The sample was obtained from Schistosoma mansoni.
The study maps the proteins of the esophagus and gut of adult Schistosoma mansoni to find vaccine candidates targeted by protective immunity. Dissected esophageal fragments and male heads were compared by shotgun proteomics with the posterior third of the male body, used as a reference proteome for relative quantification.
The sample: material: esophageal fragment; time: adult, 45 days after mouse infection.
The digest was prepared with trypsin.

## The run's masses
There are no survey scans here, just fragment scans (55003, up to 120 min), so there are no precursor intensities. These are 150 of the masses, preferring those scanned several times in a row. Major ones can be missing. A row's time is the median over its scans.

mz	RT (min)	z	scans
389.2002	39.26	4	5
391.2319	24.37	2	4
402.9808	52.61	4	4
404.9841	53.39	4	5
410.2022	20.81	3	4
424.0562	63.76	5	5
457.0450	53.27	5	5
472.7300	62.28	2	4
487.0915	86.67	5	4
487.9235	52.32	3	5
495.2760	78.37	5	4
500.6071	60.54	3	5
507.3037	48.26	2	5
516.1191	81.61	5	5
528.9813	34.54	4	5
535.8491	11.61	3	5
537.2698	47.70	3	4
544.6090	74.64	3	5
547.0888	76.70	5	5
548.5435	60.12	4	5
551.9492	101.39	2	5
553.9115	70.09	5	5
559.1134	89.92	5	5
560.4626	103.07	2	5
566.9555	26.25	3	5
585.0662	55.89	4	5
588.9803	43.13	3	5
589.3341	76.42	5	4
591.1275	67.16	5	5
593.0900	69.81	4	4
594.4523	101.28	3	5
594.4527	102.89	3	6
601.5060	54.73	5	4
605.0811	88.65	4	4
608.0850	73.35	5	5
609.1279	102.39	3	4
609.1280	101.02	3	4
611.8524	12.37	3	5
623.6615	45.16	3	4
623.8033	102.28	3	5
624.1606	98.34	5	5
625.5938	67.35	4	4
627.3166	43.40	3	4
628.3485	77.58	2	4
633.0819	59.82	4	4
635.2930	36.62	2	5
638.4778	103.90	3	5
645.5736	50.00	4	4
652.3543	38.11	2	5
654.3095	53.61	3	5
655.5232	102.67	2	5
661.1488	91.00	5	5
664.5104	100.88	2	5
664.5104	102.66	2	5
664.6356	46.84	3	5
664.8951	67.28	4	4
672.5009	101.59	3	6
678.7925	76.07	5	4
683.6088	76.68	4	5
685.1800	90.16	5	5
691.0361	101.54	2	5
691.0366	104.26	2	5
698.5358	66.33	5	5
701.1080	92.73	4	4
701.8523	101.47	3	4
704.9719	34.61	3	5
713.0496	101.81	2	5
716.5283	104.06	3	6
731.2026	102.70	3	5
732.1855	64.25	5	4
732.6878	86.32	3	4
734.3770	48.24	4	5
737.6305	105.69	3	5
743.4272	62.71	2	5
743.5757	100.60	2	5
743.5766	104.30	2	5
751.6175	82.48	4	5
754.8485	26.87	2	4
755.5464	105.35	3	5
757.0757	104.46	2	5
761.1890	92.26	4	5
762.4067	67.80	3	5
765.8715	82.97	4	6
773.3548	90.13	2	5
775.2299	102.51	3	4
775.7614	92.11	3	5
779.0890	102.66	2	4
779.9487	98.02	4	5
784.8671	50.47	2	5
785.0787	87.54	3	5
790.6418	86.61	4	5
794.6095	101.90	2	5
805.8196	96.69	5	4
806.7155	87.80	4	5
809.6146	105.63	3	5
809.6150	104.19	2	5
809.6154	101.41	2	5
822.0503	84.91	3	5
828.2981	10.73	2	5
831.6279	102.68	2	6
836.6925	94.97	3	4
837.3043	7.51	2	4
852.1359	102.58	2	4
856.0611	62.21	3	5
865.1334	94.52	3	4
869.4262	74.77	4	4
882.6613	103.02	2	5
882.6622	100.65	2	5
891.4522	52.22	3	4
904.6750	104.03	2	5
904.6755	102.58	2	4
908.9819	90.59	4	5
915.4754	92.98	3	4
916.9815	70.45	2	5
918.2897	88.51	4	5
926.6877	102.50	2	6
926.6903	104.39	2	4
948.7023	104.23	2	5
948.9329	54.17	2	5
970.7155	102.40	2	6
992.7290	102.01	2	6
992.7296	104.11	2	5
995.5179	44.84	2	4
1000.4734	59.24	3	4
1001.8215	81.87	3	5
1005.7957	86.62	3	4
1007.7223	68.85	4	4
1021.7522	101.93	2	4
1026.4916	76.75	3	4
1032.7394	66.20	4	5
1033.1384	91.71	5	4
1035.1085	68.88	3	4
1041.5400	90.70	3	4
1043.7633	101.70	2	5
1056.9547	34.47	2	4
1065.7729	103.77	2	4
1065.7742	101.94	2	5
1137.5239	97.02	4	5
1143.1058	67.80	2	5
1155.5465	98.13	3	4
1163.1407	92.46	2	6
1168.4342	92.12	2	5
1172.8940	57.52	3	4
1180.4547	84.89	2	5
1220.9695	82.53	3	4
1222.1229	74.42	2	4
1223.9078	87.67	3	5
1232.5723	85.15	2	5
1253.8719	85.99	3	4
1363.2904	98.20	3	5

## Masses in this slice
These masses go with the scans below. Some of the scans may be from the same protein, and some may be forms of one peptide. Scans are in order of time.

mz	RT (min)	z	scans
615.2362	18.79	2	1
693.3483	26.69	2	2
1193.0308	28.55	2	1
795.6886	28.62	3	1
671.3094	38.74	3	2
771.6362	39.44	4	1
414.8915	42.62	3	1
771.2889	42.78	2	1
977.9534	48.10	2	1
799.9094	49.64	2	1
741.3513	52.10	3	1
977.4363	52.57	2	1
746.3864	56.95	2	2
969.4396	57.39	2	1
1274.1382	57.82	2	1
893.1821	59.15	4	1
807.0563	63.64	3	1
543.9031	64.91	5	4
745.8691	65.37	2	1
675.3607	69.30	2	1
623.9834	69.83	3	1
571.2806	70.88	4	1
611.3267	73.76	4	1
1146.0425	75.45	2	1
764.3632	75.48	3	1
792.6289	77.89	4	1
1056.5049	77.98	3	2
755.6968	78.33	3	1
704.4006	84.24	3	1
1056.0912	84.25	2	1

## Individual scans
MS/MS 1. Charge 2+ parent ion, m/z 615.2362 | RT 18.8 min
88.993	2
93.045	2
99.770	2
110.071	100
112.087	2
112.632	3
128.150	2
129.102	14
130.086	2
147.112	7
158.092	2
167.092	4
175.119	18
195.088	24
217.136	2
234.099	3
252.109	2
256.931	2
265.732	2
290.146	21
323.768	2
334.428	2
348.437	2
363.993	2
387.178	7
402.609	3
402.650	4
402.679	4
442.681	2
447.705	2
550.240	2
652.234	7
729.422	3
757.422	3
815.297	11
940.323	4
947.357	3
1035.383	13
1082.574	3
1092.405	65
What each peak is:
175.119	y1+
290.146	y2+
652.234	y5+
815.297	y6+
1035.383	y8+
1092.405	y9+
195.088	b2+
252.109	b3+
940.323	b8+
158.092	y1-NH3+
234.099	b3-H2O+
167.092	a2+
110.071	imm. H
112.087	imm. R-NH3
Peptide call: HGGYYSC[+57.0215]DDR
Match confidence: 99%

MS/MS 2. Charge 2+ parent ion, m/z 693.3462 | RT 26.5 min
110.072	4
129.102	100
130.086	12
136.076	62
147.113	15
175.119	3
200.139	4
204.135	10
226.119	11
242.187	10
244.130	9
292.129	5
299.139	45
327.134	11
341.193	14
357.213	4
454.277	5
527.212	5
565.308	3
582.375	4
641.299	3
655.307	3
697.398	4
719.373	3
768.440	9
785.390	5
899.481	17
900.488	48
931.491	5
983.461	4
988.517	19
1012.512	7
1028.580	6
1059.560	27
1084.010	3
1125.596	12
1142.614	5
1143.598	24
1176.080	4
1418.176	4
What each peak is:
147.113	y1+
204.135	y2+
341.193	y3+
454.277	y4+
582.375	y5+
697.398	y6+
768.440	y7+
931.491	y8+
988.517	y9+
1059.560	y10+
327.134	b2+
129.102	y1-H2O+
130.086	y1-NH3+
299.139	a2+
242.187	internal KI
244.130	internal DK
292.129	internal YAG
357.213	internal DKI
110.072	imm. H
136.076	imm. Y
Peptide call: YYAGYADKIHGK
Match confidence: 99%

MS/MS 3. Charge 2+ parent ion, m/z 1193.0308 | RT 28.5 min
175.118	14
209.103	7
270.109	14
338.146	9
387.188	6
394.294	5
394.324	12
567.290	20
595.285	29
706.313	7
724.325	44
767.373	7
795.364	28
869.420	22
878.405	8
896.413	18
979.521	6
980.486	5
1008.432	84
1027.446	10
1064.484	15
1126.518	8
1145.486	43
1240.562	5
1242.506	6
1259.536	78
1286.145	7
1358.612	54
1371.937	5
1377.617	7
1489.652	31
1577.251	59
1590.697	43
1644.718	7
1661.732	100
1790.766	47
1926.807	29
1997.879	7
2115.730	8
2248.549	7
What each peak is:
175.118	y1+
1008.432	y9+
1145.486	y10+
1259.536	y11+
1358.612	y12+
1489.652	y13+
1590.697	y14+
1661.732	y15+
1790.766	y16+
387.188	b4+
595.285	b6+
724.325	b7+
795.364	b8+
896.413	b9+
1027.446	b10+
1126.518	b11+
1240.562	b12+
1377.617	b13+
1242.506	y11-NH3+
1644.718	y15-NH3+
270.109	b3-H2O+
706.313	b7-H2O+
878.405	b9-H2O+
567.290	a6+
767.373	a8+
209.103	internal AH
338.146	internal AHE
Peptide call: ASEVAHEATMVNHGQC[+57.0215]C[+57.0215]VAGTR
Match confidence: 90%

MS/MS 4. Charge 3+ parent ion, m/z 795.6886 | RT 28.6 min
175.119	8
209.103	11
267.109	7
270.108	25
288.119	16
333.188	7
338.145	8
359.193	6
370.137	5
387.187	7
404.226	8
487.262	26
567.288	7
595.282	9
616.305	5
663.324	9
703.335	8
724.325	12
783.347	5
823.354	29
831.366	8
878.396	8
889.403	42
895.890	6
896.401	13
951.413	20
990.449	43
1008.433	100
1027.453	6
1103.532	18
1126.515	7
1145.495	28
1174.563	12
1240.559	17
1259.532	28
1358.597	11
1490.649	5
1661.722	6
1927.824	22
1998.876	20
The same neutral mass as scan 3, at another charge and at about the same time. Recurring here: scan 3's b11+, b12+, y1+, y9+, y10+, y11+, y12+ and y15+.
What each peak is:
175.119	y1+
333.188	y3+
404.226	y4+
663.324	y6+
823.354	y7+
951.413	y8+
1008.433	y9+
1145.495	y10+
1259.532	y11+
1358.597	y12+
1661.722	y15+
831.366	y15++
895.890	y16++
1927.824	y17+
1998.876	y18+
288.119	b3+
387.187	b4+
595.282	b6+
724.325	b7+
896.401	b9+
1027.453	b10+
1126.515	b11+
1240.559	b12+
270.108	b3-H2O+
878.396	b9-H2O+
359.193	a4+
567.288	a6+
209.103	internal AH
267.109	internal HE
338.145	internal AHE
Peptide call: ASEVAHEATMVNHGQC[+57.0215]C[+57.0215]VAGTR
Match confidence: 99%
Further peaks fit a co-eluting peptide: VDNSALTGESEPQSR, charge 2, m/z 795.37; its peaks: y4+ 487.262, y5+ 616.305, y6+ 703.335, y8+ 889.403, y9+ 990.449, y10+ 1103.532, y11+ 1174.563

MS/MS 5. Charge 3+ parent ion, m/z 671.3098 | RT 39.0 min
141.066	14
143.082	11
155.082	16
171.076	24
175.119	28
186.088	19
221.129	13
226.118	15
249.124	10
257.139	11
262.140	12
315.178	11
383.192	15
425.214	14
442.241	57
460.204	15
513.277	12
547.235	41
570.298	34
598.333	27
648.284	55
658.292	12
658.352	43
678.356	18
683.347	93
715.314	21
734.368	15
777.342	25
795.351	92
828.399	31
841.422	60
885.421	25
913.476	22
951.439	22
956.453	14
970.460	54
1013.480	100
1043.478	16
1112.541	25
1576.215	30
What each peak is: none
Peptide call: no reliable match

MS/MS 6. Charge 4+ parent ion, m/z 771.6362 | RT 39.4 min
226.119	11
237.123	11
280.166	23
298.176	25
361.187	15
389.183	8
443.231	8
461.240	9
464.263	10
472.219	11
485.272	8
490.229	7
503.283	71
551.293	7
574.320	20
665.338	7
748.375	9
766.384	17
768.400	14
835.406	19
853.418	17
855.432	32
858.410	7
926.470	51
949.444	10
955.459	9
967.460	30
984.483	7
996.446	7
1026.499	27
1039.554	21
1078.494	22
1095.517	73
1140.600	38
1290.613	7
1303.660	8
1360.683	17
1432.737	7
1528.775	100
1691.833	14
What each peak is:
503.283	y5+
574.320	y6+
768.400	y8+
855.432	y9+
926.470	y10+
1039.554	y11+
1140.600	y12+
1303.660	y13+
1360.683	y14+
1528.775	y16+
1691.833	y17+
464.263	b5+
551.293	b6+
665.338	b7+
766.384	b8+
853.418	b9+
967.460	b10+
1095.517	b11+
485.272	y5-H2O+
748.375	b8-H2O+
835.406	b9-H2O+
949.444	b10-H2O+
1078.494	b11-NH3+
226.119	internal QP
280.166	internal PVT-H2O
298.176	internal PVT
389.183	internal YPAG
461.240	internal PVTY
490.229	internal PAGYT
Peptide call: VGGIHSNTSNQPVTYPAGYTIASGHAPGTTK
Match confidence: 75%

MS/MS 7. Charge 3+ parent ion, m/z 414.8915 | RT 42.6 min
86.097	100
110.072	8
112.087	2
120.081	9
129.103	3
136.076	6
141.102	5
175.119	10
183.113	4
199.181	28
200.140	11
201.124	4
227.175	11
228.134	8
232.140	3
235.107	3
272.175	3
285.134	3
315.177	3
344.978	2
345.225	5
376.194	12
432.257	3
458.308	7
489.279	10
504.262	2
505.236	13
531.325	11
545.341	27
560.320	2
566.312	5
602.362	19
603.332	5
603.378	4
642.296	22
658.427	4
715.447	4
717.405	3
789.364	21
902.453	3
What each peak is:
175.119	y1+
376.194	y3+
505.236	y4+
642.296	y5+
789.364	y6+
902.453	y7+
227.175	b2+
199.181	a2+
200.140	internal IN-CO
228.134	internal IN
285.134	internal FH
86.097	imm. L/I
110.072	imm. H
112.087	imm. R-NH3
120.081	imm. F
Peptide call: LINLFHESNR
Match confidence: 99%

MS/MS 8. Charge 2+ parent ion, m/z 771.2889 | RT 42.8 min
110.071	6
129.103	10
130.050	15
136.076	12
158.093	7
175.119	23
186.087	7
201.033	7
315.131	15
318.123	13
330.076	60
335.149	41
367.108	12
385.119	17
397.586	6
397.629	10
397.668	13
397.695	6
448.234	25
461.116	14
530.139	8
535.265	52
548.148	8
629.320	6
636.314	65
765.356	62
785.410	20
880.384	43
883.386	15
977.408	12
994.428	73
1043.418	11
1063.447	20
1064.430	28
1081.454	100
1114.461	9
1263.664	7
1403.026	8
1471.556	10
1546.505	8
What each peak is:
175.119	y1+
335.149	y2+
448.234	y3+
535.265	y4+
636.314	y5+
765.356	y6+
880.384	y7+
994.428	y8+
1081.454	y9+
201.033	b2+
330.076	b3+
461.116	b4+
548.148	b5+
158.093	y1-NH3+
318.123	y2-NH3+
977.408	y8-NH3+
1063.447	y9-H2O+
1064.430	y9-NH3+
530.139	b5-H2O+
Peptide call: C[+39.9949]GEMSNDETSIC[+57.0215]R
Match confidence: 75%

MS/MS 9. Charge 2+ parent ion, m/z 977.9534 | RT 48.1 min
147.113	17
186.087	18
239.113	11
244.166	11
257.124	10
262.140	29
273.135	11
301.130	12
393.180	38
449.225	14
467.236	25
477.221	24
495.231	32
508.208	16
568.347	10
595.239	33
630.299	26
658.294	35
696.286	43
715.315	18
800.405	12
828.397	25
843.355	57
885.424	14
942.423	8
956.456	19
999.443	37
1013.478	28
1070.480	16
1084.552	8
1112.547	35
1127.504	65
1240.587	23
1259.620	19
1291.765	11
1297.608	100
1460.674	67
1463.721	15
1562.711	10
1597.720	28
What each peak is:
147.113	y1+
262.140	y2+
393.180	y3+
508.208	y4+
595.239	y5+
696.286	y6+
843.355	y7+
942.423	y8+
999.443	y9+
1070.480	y10+
1127.504	y11+
1240.587	y12+
1297.608	y13+
1460.674	y14+
1597.720	y15+
186.087	b2+
257.124	b3+
495.231	b5+
658.294	b6+
715.315	b7+
828.397	b8+
885.424	b9+
956.456	b10+
1013.478	b11+
1112.547	b12+
1259.620	b13+
1562.711	b16+
239.113	b3-H2O+
477.221	b5-H2O+
467.236	a5+
630.299	a6+
800.405	a8+
1084.552	a12+
273.135	internal HY-CO
301.130	internal HY
Peptide call: ANATHYGLGAGVFTSDMDK
Match confidence: 99%

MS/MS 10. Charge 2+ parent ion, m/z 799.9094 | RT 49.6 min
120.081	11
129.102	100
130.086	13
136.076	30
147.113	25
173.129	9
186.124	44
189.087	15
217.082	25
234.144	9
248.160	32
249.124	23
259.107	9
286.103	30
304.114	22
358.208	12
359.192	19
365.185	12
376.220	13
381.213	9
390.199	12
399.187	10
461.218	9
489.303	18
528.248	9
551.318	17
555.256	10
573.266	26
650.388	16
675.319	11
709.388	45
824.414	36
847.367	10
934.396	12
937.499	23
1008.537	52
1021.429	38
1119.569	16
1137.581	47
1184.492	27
What each peak is:
147.113	y1+
248.160	y2+
376.220	y3+
489.303	y4+
709.388	y6+
824.414	y7+
937.499	y8+
1008.537	y9+
1137.581	y10+
129.102	y1-H2O+
130.086	y1-NH3+
358.208	y3-H2O+
359.192	y3-NH3+
1119.569	y10-H2O+
259.107	b2-H2O+
573.266	b5-H2O+
249.124	a2+
186.124	internal GK
120.081	imm. F
136.076	imm. Y
Peptide call: EFGKEALDGYLQTK
Match confidence: 99%
Further peaks fit a co-eluting peptide: SESLYSSGDFYMSK, charge 2, m/z 800.85; its peaks: b2+ 217.082, y2+ 234.144, b3+ 304.114, y3+ 365.185, y4+ 528.248, y5+ 675.319, y7+ 847.367, y8+ 934.396, y9+ 1021.429, y10+ 1184.492

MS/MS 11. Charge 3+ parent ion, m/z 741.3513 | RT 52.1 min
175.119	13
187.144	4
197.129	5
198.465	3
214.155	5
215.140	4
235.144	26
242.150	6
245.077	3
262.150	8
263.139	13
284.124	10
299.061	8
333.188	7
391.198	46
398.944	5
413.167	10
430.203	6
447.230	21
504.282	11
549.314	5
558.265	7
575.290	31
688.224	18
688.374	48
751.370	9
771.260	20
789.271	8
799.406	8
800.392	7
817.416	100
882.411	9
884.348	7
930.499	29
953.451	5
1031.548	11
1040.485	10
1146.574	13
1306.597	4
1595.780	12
What each peak is:
175.119	y1+
262.150	y2+
333.188	y3+
447.230	y4+
575.290	y5+
688.374	y6+
817.416	y7+
930.499	y8+
1031.548	y9+
1146.574	y10+
1306.597	y11+
263.139	b2+
391.198	b3+
504.282	b4+
430.203	y4-NH3+
558.265	y5-NH3+
799.406	y7-H2O+
800.392	y7-NH3+
235.144	a2+
187.144	internal TI-CO
197.129	internal TI-H2O
214.155	internal QL-CO
215.140	internal TI
242.150	internal QL
245.077	internal DE
284.124	internal PAD
413.167	internal PADE
688.224	internal PADEC[+57.0215]D
Peptide call: YVQLPADEC[+57.0215]DTIELQNASR
Match confidence: 99%
Further peaks fit a co-eluting peptide: YKPDTNDYSVSAMSDFVQR, charge 3, m/z 741.67; its peaks: y4+ 549.314, y6+ 751.370, y7+ 882.411, y8+ 953.451, y9+ 1040.485

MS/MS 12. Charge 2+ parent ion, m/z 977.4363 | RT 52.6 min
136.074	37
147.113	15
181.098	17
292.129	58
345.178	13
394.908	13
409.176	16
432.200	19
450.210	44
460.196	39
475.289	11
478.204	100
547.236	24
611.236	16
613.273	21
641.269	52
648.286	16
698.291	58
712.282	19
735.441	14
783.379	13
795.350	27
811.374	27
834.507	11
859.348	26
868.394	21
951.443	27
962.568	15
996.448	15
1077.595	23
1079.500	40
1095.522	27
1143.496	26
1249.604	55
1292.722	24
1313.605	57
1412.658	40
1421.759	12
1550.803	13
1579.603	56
What each peak is:
147.113	y1+
409.176	y3+
611.236	y5+
712.282	y6+
859.348	y7+
1143.496	y11+
1313.605	y13+
478.204	b5+
641.269	b6+
698.291	b7+
811.374	b8+
868.394	b9+
996.448	b11+
1095.522	b12+
345.178	y3-CH4SO+
547.236	y5-CH4SO+
648.286	y6-CH4SO+
795.350	y7-CH4SO+
951.443	y9-CH4SO+
1079.500	y11-CH4SO+
1249.604	y13-CH4SO+
460.196	b5-H2O+
1412.658	b15-H2O+
450.210	a5+
613.273	a6+
783.379	a8+
136.074	imm. Y
Peptide call: AN[-17.0265]ATHYGLGAGVFTSDM[+15.9949]DK
Match confidence: 70%

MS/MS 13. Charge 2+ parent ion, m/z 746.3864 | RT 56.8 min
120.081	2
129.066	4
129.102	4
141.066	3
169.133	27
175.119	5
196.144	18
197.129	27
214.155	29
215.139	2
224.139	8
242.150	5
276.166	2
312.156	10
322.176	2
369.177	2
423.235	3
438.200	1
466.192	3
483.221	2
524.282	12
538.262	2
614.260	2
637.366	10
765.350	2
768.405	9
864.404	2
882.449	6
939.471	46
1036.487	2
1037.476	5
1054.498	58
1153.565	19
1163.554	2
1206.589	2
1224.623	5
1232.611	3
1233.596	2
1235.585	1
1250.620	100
What each peak is:
175.119	y1+
276.166	y2+
423.235	y3+
524.282	y4+
637.366	y5+
768.405	y6+
882.449	y7+
939.471	y8+
1054.498	y9+
1153.565	y10+
1250.620	y11+
242.150	b2+
1036.487	y9-H2O+
1037.476	y9-NH3+
1232.611	y11-H2O+
1233.596	y11-NH3+
224.139	b2-H2O+
322.176	b3-NH3+
214.155	a2+
169.133	internal PV-CO
197.129	internal PV
215.139	internal IT
312.156	internal PVD
369.177	internal PVDG
483.221	internal PVDGN
614.260	internal PVDGNM
120.081	imm. F
Peptide call: QLPVDGNMITFTR
Match confidence: 99%

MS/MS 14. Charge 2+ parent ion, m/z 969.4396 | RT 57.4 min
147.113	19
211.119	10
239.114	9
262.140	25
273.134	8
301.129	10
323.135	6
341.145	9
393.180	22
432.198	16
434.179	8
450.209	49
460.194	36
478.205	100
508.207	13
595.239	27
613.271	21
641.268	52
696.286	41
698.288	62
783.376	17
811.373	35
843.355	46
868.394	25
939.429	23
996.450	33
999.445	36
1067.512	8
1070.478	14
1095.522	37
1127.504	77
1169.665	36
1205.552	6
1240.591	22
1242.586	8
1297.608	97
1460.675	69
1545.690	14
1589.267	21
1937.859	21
Relative to scan 9, the neutral mass is about 17.03 Da lighter. Shared peaks include that scan's y6+, y7+, y9+, y10+, y11+, y12+, y13+ and y14+. Shifted by that mass: that scan's b5+ to 478.205, b6+ to 641.268, b7+ to 698.288, b8+ to 811.373, b9+ to 868.394.
What each peak is:
147.113	y1+
262.140	y2+
393.180	y3+
508.207	y4+
595.239	y5+
696.286	y6+
843.355	y7+
999.445	y9+
1070.478	y10+
1127.504	y11+
1240.591	y12+
1297.608	y13+
1460.675	y14+
341.145	b4+
478.205	b5+
641.268	b6+
698.288	b7+
811.373	b8+
868.394	b9+
939.429	b10+
996.450	b11+
1095.522	b12+
1242.586	b13+
1545.690	b16+
323.135	b4-H2O+
460.194	b5-H2O+
450.209	a5+
613.271	a6+
783.376	a8+
1937.859	prec+
211.119	internal TH-CO
239.114	internal TH
273.134	internal HY-CO
301.129	internal HY
Peptide call: AN[-17.0265]ATHYGLGAGVFTSDMDK
Match confidence: 70%

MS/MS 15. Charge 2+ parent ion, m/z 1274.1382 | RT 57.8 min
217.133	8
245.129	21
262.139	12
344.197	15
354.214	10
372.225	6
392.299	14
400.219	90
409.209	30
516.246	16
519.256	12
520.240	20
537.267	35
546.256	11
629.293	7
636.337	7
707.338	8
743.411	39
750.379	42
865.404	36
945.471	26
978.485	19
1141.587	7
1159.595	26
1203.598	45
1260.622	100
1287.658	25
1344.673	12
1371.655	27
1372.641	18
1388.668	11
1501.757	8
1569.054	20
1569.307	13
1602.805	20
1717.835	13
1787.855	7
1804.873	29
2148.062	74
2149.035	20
What each peak is:
262.139	y2+
409.209	y3+
537.267	y4+
636.337	y5+
750.379	y6+
865.404	y7+
978.485	y8+
1203.598	y10+
1260.622	y11+
1388.668	y12+
1501.757	y13+
1602.805	y14+
1717.835	y15+
1804.873	y16+
2148.062	y19+
400.219	b4+
743.411	b7+
945.471	b9+
1159.595	b11+
1287.658	b12+
1344.673	b13+
519.256	y4-H2O+
520.240	y4-NH3+
1371.655	y12-NH3+
1787.855	y16-NH3+
1141.587	b11-H2O+
372.225	a4+
217.133	internal PF-CO
245.129	internal PF
344.197	internal PFV
546.256	internal PFVSD
Peptide call: KVGDPFVSDTIQGPQIDNVQFDK
Match confidence: 99%

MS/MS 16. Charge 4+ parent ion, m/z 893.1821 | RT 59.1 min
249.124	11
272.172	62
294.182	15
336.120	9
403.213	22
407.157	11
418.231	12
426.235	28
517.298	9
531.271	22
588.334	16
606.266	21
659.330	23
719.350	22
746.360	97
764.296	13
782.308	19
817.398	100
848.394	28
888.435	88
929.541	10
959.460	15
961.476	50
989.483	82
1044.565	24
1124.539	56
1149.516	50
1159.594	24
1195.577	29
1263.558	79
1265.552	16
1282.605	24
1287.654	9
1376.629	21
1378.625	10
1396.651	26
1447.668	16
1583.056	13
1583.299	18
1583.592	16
What each peak is:
418.231	y4+
517.298	y5+
588.334	y6+
929.541	y9+
1044.565	y10+
1159.594	y11+
1287.654	y12+
249.124	b2+
Peptide call: TFPTINPTTEEVIC[+57.0215]HVQEADQN[+0.9840]DVNKAVEAAK
Match confidence: 85%

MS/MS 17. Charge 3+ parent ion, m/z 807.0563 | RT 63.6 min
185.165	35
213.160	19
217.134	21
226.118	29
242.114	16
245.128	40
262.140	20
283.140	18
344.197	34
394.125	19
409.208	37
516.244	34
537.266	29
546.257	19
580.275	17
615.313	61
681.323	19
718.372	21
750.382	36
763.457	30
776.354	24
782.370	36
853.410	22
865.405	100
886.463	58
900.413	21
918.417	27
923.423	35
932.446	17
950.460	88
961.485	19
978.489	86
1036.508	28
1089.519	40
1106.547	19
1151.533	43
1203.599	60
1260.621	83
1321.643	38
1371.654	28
Against scan 15, the neutral mass is about 128.11 Da lighter. Shared peaks include that scan's y2+, y3+, y4+, y6+, y7+, y8+, y10+ and y11+.
What each peak is:
262.140	y2+
409.208	y3+
537.266	y4+
750.382	y6+
865.405	y7+
978.489	y8+
1106.547	y9+
1203.599	y10+
1260.621	y11+
516.244	b5+
615.313	b6+
918.417	b9+
1089.519	y9-NH3+
1371.654	y12-NH3+
900.413	b9-H2O+
217.134	internal PF-CO
226.118	internal PQ
245.128	internal PF
283.140	internal QGP
344.197	internal PFV
546.257	internal PFVSD
Peptide call: VGDPFVSDTIQGPQIDNVQFDK
Match confidence: 90%

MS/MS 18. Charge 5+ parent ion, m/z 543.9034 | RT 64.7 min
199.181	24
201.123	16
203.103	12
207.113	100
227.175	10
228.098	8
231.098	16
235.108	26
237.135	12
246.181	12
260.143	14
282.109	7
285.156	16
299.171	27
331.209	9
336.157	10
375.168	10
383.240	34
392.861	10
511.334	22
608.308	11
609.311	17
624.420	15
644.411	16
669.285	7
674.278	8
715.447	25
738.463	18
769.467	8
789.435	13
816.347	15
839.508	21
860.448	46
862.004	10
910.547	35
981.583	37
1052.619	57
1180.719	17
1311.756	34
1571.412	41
What each peak is:
246.181	y2+
383.240	y3+
511.334	y4+
624.420	y5+
738.463	y6+
839.508	y7+
910.547	y8+
981.583	y9+
1052.619	y10+
1180.719	y11+
1311.756	y12+
769.467	y14++
862.004	y16++
285.156	internal VGQ
299.171	internal GQL
336.157	internal SFT
Peptide call: AISFTGSTEVGQLIMKAAATNIKHVK
Match confidence: 99%

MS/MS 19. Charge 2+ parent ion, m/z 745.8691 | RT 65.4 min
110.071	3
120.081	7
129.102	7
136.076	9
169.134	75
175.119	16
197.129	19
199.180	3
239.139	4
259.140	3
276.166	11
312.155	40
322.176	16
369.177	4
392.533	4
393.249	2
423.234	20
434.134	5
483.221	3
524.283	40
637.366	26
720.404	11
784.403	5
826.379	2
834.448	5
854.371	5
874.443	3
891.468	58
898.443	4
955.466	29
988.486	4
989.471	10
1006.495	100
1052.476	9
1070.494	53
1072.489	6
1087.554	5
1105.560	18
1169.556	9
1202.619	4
Relative to scan 13, this peptide measures about 1.03 Da lighter. The peaks in common include scan 13's y1+, y2+, y3+, y4+ and y5+.
What each peak is:
175.119	y1+
276.166	y2+
423.234	y3+
524.283	y4+
637.366	y5+
784.403	y6+
898.443	y7+
955.466	y8+
1070.494	y9+
1169.556	y10+
322.176	b3+
854.371	b8+
259.140	y2-NH3+
720.404	y6-CH4SO+
834.448	y7-CH4SO+
891.468	y8-CH4SO+
1006.495	y9-CH4SO+
1052.476	y9-H2O+
1105.560	y10-CH4SO+
1202.619	y11-CH4SO+
197.129	a2+
826.379	a8+
312.155	internal PVD
369.177	internal PVDG
434.134	internal DGNM[+15.9949]
483.221	internal PVDGN
120.081	imm. F
Peptide call: [-17.0265]-QLPVDGNM[+15.9949]ITFTR
Match confidence: 99%

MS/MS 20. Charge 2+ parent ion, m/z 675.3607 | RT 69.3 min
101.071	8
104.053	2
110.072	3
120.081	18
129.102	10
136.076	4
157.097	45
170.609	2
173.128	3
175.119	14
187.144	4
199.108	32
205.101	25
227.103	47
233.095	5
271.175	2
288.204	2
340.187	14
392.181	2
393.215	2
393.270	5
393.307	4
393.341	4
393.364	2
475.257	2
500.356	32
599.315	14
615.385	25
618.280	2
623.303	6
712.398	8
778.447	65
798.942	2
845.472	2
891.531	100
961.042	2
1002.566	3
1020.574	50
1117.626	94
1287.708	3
What each peak is:
175.119	y1+
288.204	y2+
500.356	y4+
615.385	y5+
778.447	y6+
891.531	y7+
1020.574	y8+
1117.626	y9+
233.095	b2+
271.175	y2-NH3+
1002.566	y8-H2O+
205.101	a2+
199.108	internal PE-CO
227.103	internal PE
340.187	internal PEL
392.181	internal LYD
618.280	internal PELYD
104.053	imm. M
136.076	imm. Y
Peptide call: TMPELYDLVLR
Match confidence: 99%

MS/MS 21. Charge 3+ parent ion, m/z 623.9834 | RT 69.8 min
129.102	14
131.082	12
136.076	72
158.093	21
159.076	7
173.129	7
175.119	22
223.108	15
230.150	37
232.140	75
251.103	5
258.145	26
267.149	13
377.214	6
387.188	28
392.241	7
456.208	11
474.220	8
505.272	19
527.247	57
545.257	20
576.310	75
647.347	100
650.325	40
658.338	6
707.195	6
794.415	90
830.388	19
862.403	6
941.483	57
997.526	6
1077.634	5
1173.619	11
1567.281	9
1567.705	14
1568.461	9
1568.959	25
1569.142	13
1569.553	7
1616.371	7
What each peak is:
175.119	y1+
377.214	y3+
505.272	y4+
576.310	y5+
647.347	y6+
794.415	y7+
941.483	y8+
159.076	b1+
258.145	b2+
387.188	b3+
474.220	b4+
545.257	b5+
658.338	b6+
830.388	b8+
158.093	y1-NH3+
456.208	b4-H2O+
527.247	b5-H2O+
131.082	a1+
230.150	a2+
Peptide call: [+57.0215]-TVESALGDVFFAAQTTR
Match confidence: 85%

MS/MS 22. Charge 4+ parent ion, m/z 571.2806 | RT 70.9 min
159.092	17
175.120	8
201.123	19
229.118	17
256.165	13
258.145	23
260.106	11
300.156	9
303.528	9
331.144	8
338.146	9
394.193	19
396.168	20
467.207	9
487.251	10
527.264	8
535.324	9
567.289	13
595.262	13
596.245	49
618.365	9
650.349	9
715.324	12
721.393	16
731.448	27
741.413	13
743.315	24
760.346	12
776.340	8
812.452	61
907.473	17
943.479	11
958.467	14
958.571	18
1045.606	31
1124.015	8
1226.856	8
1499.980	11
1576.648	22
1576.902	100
What each peak is:
535.324	y4+
650.349	y5+
721.393	y6+
907.473	y7+
760.346	b6+
258.145	y2-NH3+
567.289	y9-NH3++
396.168	b3-NH3+
467.207	b4-NH3+
595.262	b5-H2O+
596.245	b5-NH3+
743.315	b6-NH3+
300.156	internal ADL
338.146	internal HAE
527.264	internal PDKW
159.092	imm. W
Peptide call: QFHAEFFQPDKWADLFQK
Match confidence: 90%

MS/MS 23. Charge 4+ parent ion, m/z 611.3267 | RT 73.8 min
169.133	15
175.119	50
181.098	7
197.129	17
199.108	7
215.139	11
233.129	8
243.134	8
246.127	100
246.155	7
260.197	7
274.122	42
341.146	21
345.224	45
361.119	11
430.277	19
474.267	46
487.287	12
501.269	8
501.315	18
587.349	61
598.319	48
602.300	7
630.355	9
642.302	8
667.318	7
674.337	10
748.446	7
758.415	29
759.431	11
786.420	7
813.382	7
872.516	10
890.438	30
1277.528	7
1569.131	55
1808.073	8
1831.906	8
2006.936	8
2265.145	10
What each peak is: none
Peptide call: unassigned

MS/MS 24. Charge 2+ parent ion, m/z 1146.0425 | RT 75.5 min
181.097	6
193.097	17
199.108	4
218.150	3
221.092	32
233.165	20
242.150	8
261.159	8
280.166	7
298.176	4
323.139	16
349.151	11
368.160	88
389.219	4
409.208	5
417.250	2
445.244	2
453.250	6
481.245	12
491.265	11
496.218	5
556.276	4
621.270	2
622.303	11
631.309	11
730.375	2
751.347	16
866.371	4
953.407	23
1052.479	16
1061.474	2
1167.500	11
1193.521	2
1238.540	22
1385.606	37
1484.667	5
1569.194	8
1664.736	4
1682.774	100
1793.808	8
What each peak is:
218.150	y2+
491.265	y4+
622.303	y5+
751.347	y6+
866.371	y7+
953.407	y8+
1052.479	y9+
1167.500	y10+
1238.540	y11+
1385.606	y12+
1484.667	y13+
1682.774	y15+
221.092	b2+
368.160	b3+
481.245	b4+
1793.808	y16-NH3+
193.097	a2+
453.250	a4+
181.097	internal PT-H2O
199.108	internal PT
233.165	internal FI-CO
242.150	internal IQ
261.159	internal FI
280.166	internal PTV-H2O
298.176	internal PTV
389.219	internal FIQ
445.244	internal PTVF
631.309	internal PTVFAD
Peptide call: GYFIQPTVFADVSDEMC[+57.0215]IAK
Match confidence: 99%

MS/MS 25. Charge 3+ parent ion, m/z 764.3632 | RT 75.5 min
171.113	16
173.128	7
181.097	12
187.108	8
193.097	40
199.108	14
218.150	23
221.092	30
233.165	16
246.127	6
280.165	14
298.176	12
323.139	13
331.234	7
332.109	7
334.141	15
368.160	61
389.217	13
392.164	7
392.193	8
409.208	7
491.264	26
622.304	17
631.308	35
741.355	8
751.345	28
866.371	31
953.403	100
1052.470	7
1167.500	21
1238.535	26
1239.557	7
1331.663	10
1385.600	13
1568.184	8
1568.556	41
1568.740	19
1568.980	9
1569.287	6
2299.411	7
The same neutral mass as scan 24, in a different charge state and at about the same time. Recurring here: that scan's y5+, y6+, y7+, y8+, y9+, y10+, y11+ and y12+.
What each peak is:
218.150	y2+
331.234	y3+
491.264	y4+
622.304	y5+
751.345	y6+
866.371	y7+
953.403	y8+
1052.470	y9+
1167.500	y10+
1238.535	y11+
1385.600	y12+
221.092	b2+
368.160	b3+
193.097	a2+
171.113	internal PT-CO
181.097	internal PT-H2O
187.108	internal VS
199.108	internal PT
280.165	internal PTV-H2O
298.176	internal PTV
332.109	internal SDE
334.141	internal FAD
389.217	internal FIQ
631.308	internal PTVFAD
Peptide call: GYFIQPTVFADVSDEMC[+57.0215]IAK
Match confidence: 99%

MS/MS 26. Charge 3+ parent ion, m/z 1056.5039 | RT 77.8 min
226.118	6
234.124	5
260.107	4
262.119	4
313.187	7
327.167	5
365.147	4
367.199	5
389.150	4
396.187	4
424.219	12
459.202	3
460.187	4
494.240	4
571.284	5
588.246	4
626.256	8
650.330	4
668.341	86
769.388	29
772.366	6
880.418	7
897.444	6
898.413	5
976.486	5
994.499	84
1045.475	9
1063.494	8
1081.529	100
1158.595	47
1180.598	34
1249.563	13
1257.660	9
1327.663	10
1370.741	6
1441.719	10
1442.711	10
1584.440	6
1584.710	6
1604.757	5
What each peak is:
367.199	y3+
424.219	y4+
571.284	y5+
668.341	y6+
769.388	y7+
897.444	y8+
994.499	y9+
1081.529	y10+
1180.598	y11+
1327.663	y12+
1441.719	y13+
1604.757	y14+
313.187	b3+
772.366	b7+
1063.494	b10+
1249.563	b11+
880.418	y8-NH3+
976.486	y9-H2O+
898.413	b9-H2O+
1045.475	b10-H2O+
226.118	internal PQ
234.124	internal NF-CO
260.107	internal C[+57.0215]V
262.119	internal NF
327.167	internal PQT
365.147	internal NSY
389.150	internal C[+57.0215]VE
459.202	internal AQC[+57.0215]V
460.187	internal C[+57.0215]VEA
1442.711	y13+ 13C
Peptide call: IAQC[+57.0215]VEAGSFWINSYNFVSPQTPFGGYK
Match confidence: 99%

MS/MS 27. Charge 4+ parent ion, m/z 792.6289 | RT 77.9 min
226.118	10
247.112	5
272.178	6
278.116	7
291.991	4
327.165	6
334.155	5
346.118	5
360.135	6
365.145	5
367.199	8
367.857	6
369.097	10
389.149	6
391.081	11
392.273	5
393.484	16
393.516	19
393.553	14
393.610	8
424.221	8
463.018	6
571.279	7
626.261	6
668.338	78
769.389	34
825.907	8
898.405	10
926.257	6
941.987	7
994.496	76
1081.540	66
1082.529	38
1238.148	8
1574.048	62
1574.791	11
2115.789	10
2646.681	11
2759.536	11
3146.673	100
Same neutral mass as scan 26, in a different charge state and at about the same time. Recurring here: that scan's y3+, y4+, y5+, y6+, y7+, y9+ and y10+.
What each peak is:
367.199	y3+
424.221	y4+
571.279	y5+
668.338	y6+
769.389	y7+
994.496	y9+
1081.540	y10+
898.405	b9-H2O+
278.116	internal GGY
327.165	internal PQT
360.135	internal AQC[+57.0215]
365.145	internal NSY
389.149	internal C[+57.0215]VE
Peptide call: IAQC[+57.0215]VEAGSFWINSYNFVSPQTPFGGYK
Match confidence: 90%

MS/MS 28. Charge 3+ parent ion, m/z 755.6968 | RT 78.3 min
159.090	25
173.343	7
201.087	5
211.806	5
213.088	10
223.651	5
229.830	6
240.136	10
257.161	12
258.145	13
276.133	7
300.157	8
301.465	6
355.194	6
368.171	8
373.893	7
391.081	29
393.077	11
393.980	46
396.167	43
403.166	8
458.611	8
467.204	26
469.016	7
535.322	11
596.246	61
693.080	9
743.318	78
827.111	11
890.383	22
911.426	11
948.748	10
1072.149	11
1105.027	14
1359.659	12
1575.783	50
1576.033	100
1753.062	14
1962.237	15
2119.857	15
What each peak is:
535.322	y4+
396.167	b3+
467.204	b4+
596.246	b5+
743.318	b6+
890.383	b7+
257.161	y2-H2O+
258.145	y2-NH3+
368.171	a3+
300.157	internal ADL
159.090	imm. W
Peptide call: [-17.0265]-QFHAEFFQPDKWADLFQK
Match confidence: 90%

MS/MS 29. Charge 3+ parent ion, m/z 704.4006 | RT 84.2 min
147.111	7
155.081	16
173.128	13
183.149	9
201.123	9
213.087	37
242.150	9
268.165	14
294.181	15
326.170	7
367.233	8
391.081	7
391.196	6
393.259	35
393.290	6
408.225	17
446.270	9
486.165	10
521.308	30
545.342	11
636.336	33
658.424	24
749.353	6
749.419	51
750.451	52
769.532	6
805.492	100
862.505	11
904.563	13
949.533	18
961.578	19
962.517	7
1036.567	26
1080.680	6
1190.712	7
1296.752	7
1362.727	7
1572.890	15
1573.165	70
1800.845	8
What each peak is:
147.111	y1+
294.181	y2+
408.225	y3+
521.308	y4+
636.336	y5+
749.419	y6+
862.505	y7+
949.533	y8+
1036.567	y9+
155.081	b2+
268.165	b3+
367.233	b4+
750.451	b8+
391.196	y3-NH3+
173.128	internal LS-CO
201.123	internal LS
213.087	internal PD
242.150	internal LQ
326.170	internal PDL
Peptide call: GPIVLQAAPDLSSLIDLNFK
Match confidence: 90%

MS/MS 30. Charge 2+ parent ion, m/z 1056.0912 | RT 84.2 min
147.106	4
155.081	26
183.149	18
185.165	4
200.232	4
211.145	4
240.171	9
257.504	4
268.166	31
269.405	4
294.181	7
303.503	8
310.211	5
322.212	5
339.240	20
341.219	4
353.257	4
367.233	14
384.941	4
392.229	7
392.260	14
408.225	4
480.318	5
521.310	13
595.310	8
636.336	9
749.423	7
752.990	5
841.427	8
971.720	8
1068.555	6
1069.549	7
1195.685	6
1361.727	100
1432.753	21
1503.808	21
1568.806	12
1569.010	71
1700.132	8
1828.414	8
The same neutral mass as scan 29, at another charge and at about the same time. Shared peaks include scan 29's b2+, b3+, b4+, y2+, y3+, y4+, y5+ and y6+.
What each peak is:
294.181	y2+
408.225	y3+
521.310	y4+
636.336	y5+
749.423	y6+
1361.727	y12+
1432.753	y13+
1503.808	y14+
155.081	b2+
268.166	b3+
367.233	b4+
480.318	b5+
240.171	a3+
339.240	a4+
183.149	internal PI-CO
211.145	internal PI
310.211	internal PIV
341.219	internal VLQ
Peptide call: GPIVLQAAPDLSSLIDLNFK
Match confidence: 99%

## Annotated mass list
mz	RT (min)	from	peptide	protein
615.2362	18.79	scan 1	HGGYYSC[+57.0215]DDR	alpha-L-fucosidase (A0A3Q0KP50)
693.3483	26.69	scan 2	YYAGYADKIHGK	Aldehyde dehydrogenase,putative (G4LWI3)
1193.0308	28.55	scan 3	ASEVAHEATMVNHGQC[+57.0215]C[+57.0215]VAGTR	Aldehyde dehydrogenase,putative (G4LWI3)
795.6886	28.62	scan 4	ASEVAHEATMVNHGQC[+57.0215]C[+57.0215]VAGTR	Aldehyde dehydrogenase,putative (G4LWI3)
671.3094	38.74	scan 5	not assigned	-
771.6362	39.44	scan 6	VGGIHSNTSNQPVTYPAGYTIASGHAPGTTK (uncertain)	-
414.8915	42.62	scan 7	LINLFHESNR	Translation initiation factor eIF2B subunit epsilon (G4LUC1)
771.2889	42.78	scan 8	C[+39.9949]GEMSNDETSIC[+57.0215]R (uncertain)	peptidylglycine monooxygenase (Q86QQ6), if the peptide is right
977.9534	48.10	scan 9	ANATHYGLGAGVFTSDMDK	Aldehyde dehydrogenase,putative (G4LWI3)
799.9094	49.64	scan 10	EFGKEALDGYLQTK	Aldehyde dehydrogenase,putative (G4LWI3)
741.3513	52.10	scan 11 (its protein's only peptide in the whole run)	YVQLPADEC[+57.0215]DTIELQNASR	U6 snRNA-associated Sm-like protein LSm2 (A0A5K4F766) (rests on one peptide)
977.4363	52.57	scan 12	AN[-17.0265]ATHYGLGAGVFTSDM[+15.9949]DK (uncertain)	Aldehyde dehydrogenase,putative (G4LWI3), if the peptide is right
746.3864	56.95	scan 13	QLPVDGNMITFTR	Aldehyde dehydrogenase,putative (G4LWI3)
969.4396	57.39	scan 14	AN[-17.0265]ATHYGLGAGVFTSDMDK (uncertain)	Aldehyde dehydrogenase,putative (G4LWI3), if the peptide is right
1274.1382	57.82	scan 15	KVGDPFVSDTIQGPQIDNVQFDK	Aldehyde dehydrogenase,putative (G4LWI3)
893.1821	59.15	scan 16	TFPTINPTTEEVIC[+57.0215]HVQEADQN[+0.9840]DVNKAVEAAK	Aldehyde dehydrogenase,putative (G4LWI3)
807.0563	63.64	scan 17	VGDPFVSDTIQGPQIDNVQFDK	Aldehyde dehydrogenase,putative (G4LWI3)
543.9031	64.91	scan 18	AISFTGSTEVGQLIMKAAATNIKHVK	Aldehyde dehydrogenase,putative (G4LWI3)
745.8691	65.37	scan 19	[-17.0265]-QLPVDGNM[+15.9949]ITFTR	Aldehyde dehydrogenase,putative (G4LWI3)
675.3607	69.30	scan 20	TMPELYDLVLR	alpha-L-fucosidase (A0A3Q0KP50)
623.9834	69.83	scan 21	[+57.0215]-TVESALGDVFFAAQTTR	Aldehyde dehydrogenase,putative (G4LWI3)
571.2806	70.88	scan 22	QFHAEFFQPDKWADLFQK	alpha-L-fucosidase (A0A3Q0KP50)
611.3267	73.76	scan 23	not assigned	-
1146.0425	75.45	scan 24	GYFIQPTVFADVSDEMC[+57.0215]IAK	Aldehyde dehydrogenase,putative (G4LWI3)
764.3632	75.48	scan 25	GYFIQPTVFADVSDEMC[+57.0215]IAK	Aldehyde dehydrogenase,putative (G4LWI3)
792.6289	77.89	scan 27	IAQC[+57.0215]VEAGSFWINSYNFVSPQTPFGGYK	Aldehyde dehydrogenase,putative (G4LWI3)
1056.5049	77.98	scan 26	IAQC[+57.0215]VEAGSFWINSYNFVSPQTPFGGYK	Aldehyde dehydrogenase,putative (G4LWI3)
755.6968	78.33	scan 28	[-17.0265]-QFHAEFFQPDKWADLFQK	alpha-L-fucosidase (A0A3Q0KP50)
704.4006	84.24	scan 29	GPIVLQAAPDLSSLIDLNFK	Translation initiation factor eIF2B subunit epsilon (G4LUC1)
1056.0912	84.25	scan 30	GPIVLQAAPDLSSLIDLNFK	Translation initiation factor eIF2B subunit epsilon (G4LUC1)

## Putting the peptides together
- Scans 1, 20, 22 and 28: 3 peptides of alpha-L-fucosidase (A0A3Q0KP50). These scans cover residues 108-125, 211-221 and 272-281 of its 527 residues.
- Scans 2, 3, 4, 9, 10, 13, 15, 16, 17, 18, 19, 21, 24, 25, 26 and 27: 12 peptides of Aldehyde dehydrogenase,putative (G4LWI3). These scans cover residues 29-60, 106-147, 232-257, 277-298, 321-343, 369-388, 411-429, 433-460 and 467-480 of its 491 residues. Scans 12 and 14 may belong here too.
- Scans 7, 29 and 30: 2 peptides of Translation initiation factor eIF2B subunit epsilon (G4LUC1). These scans cover residues 204-213 and 286-305 of its 765 residues.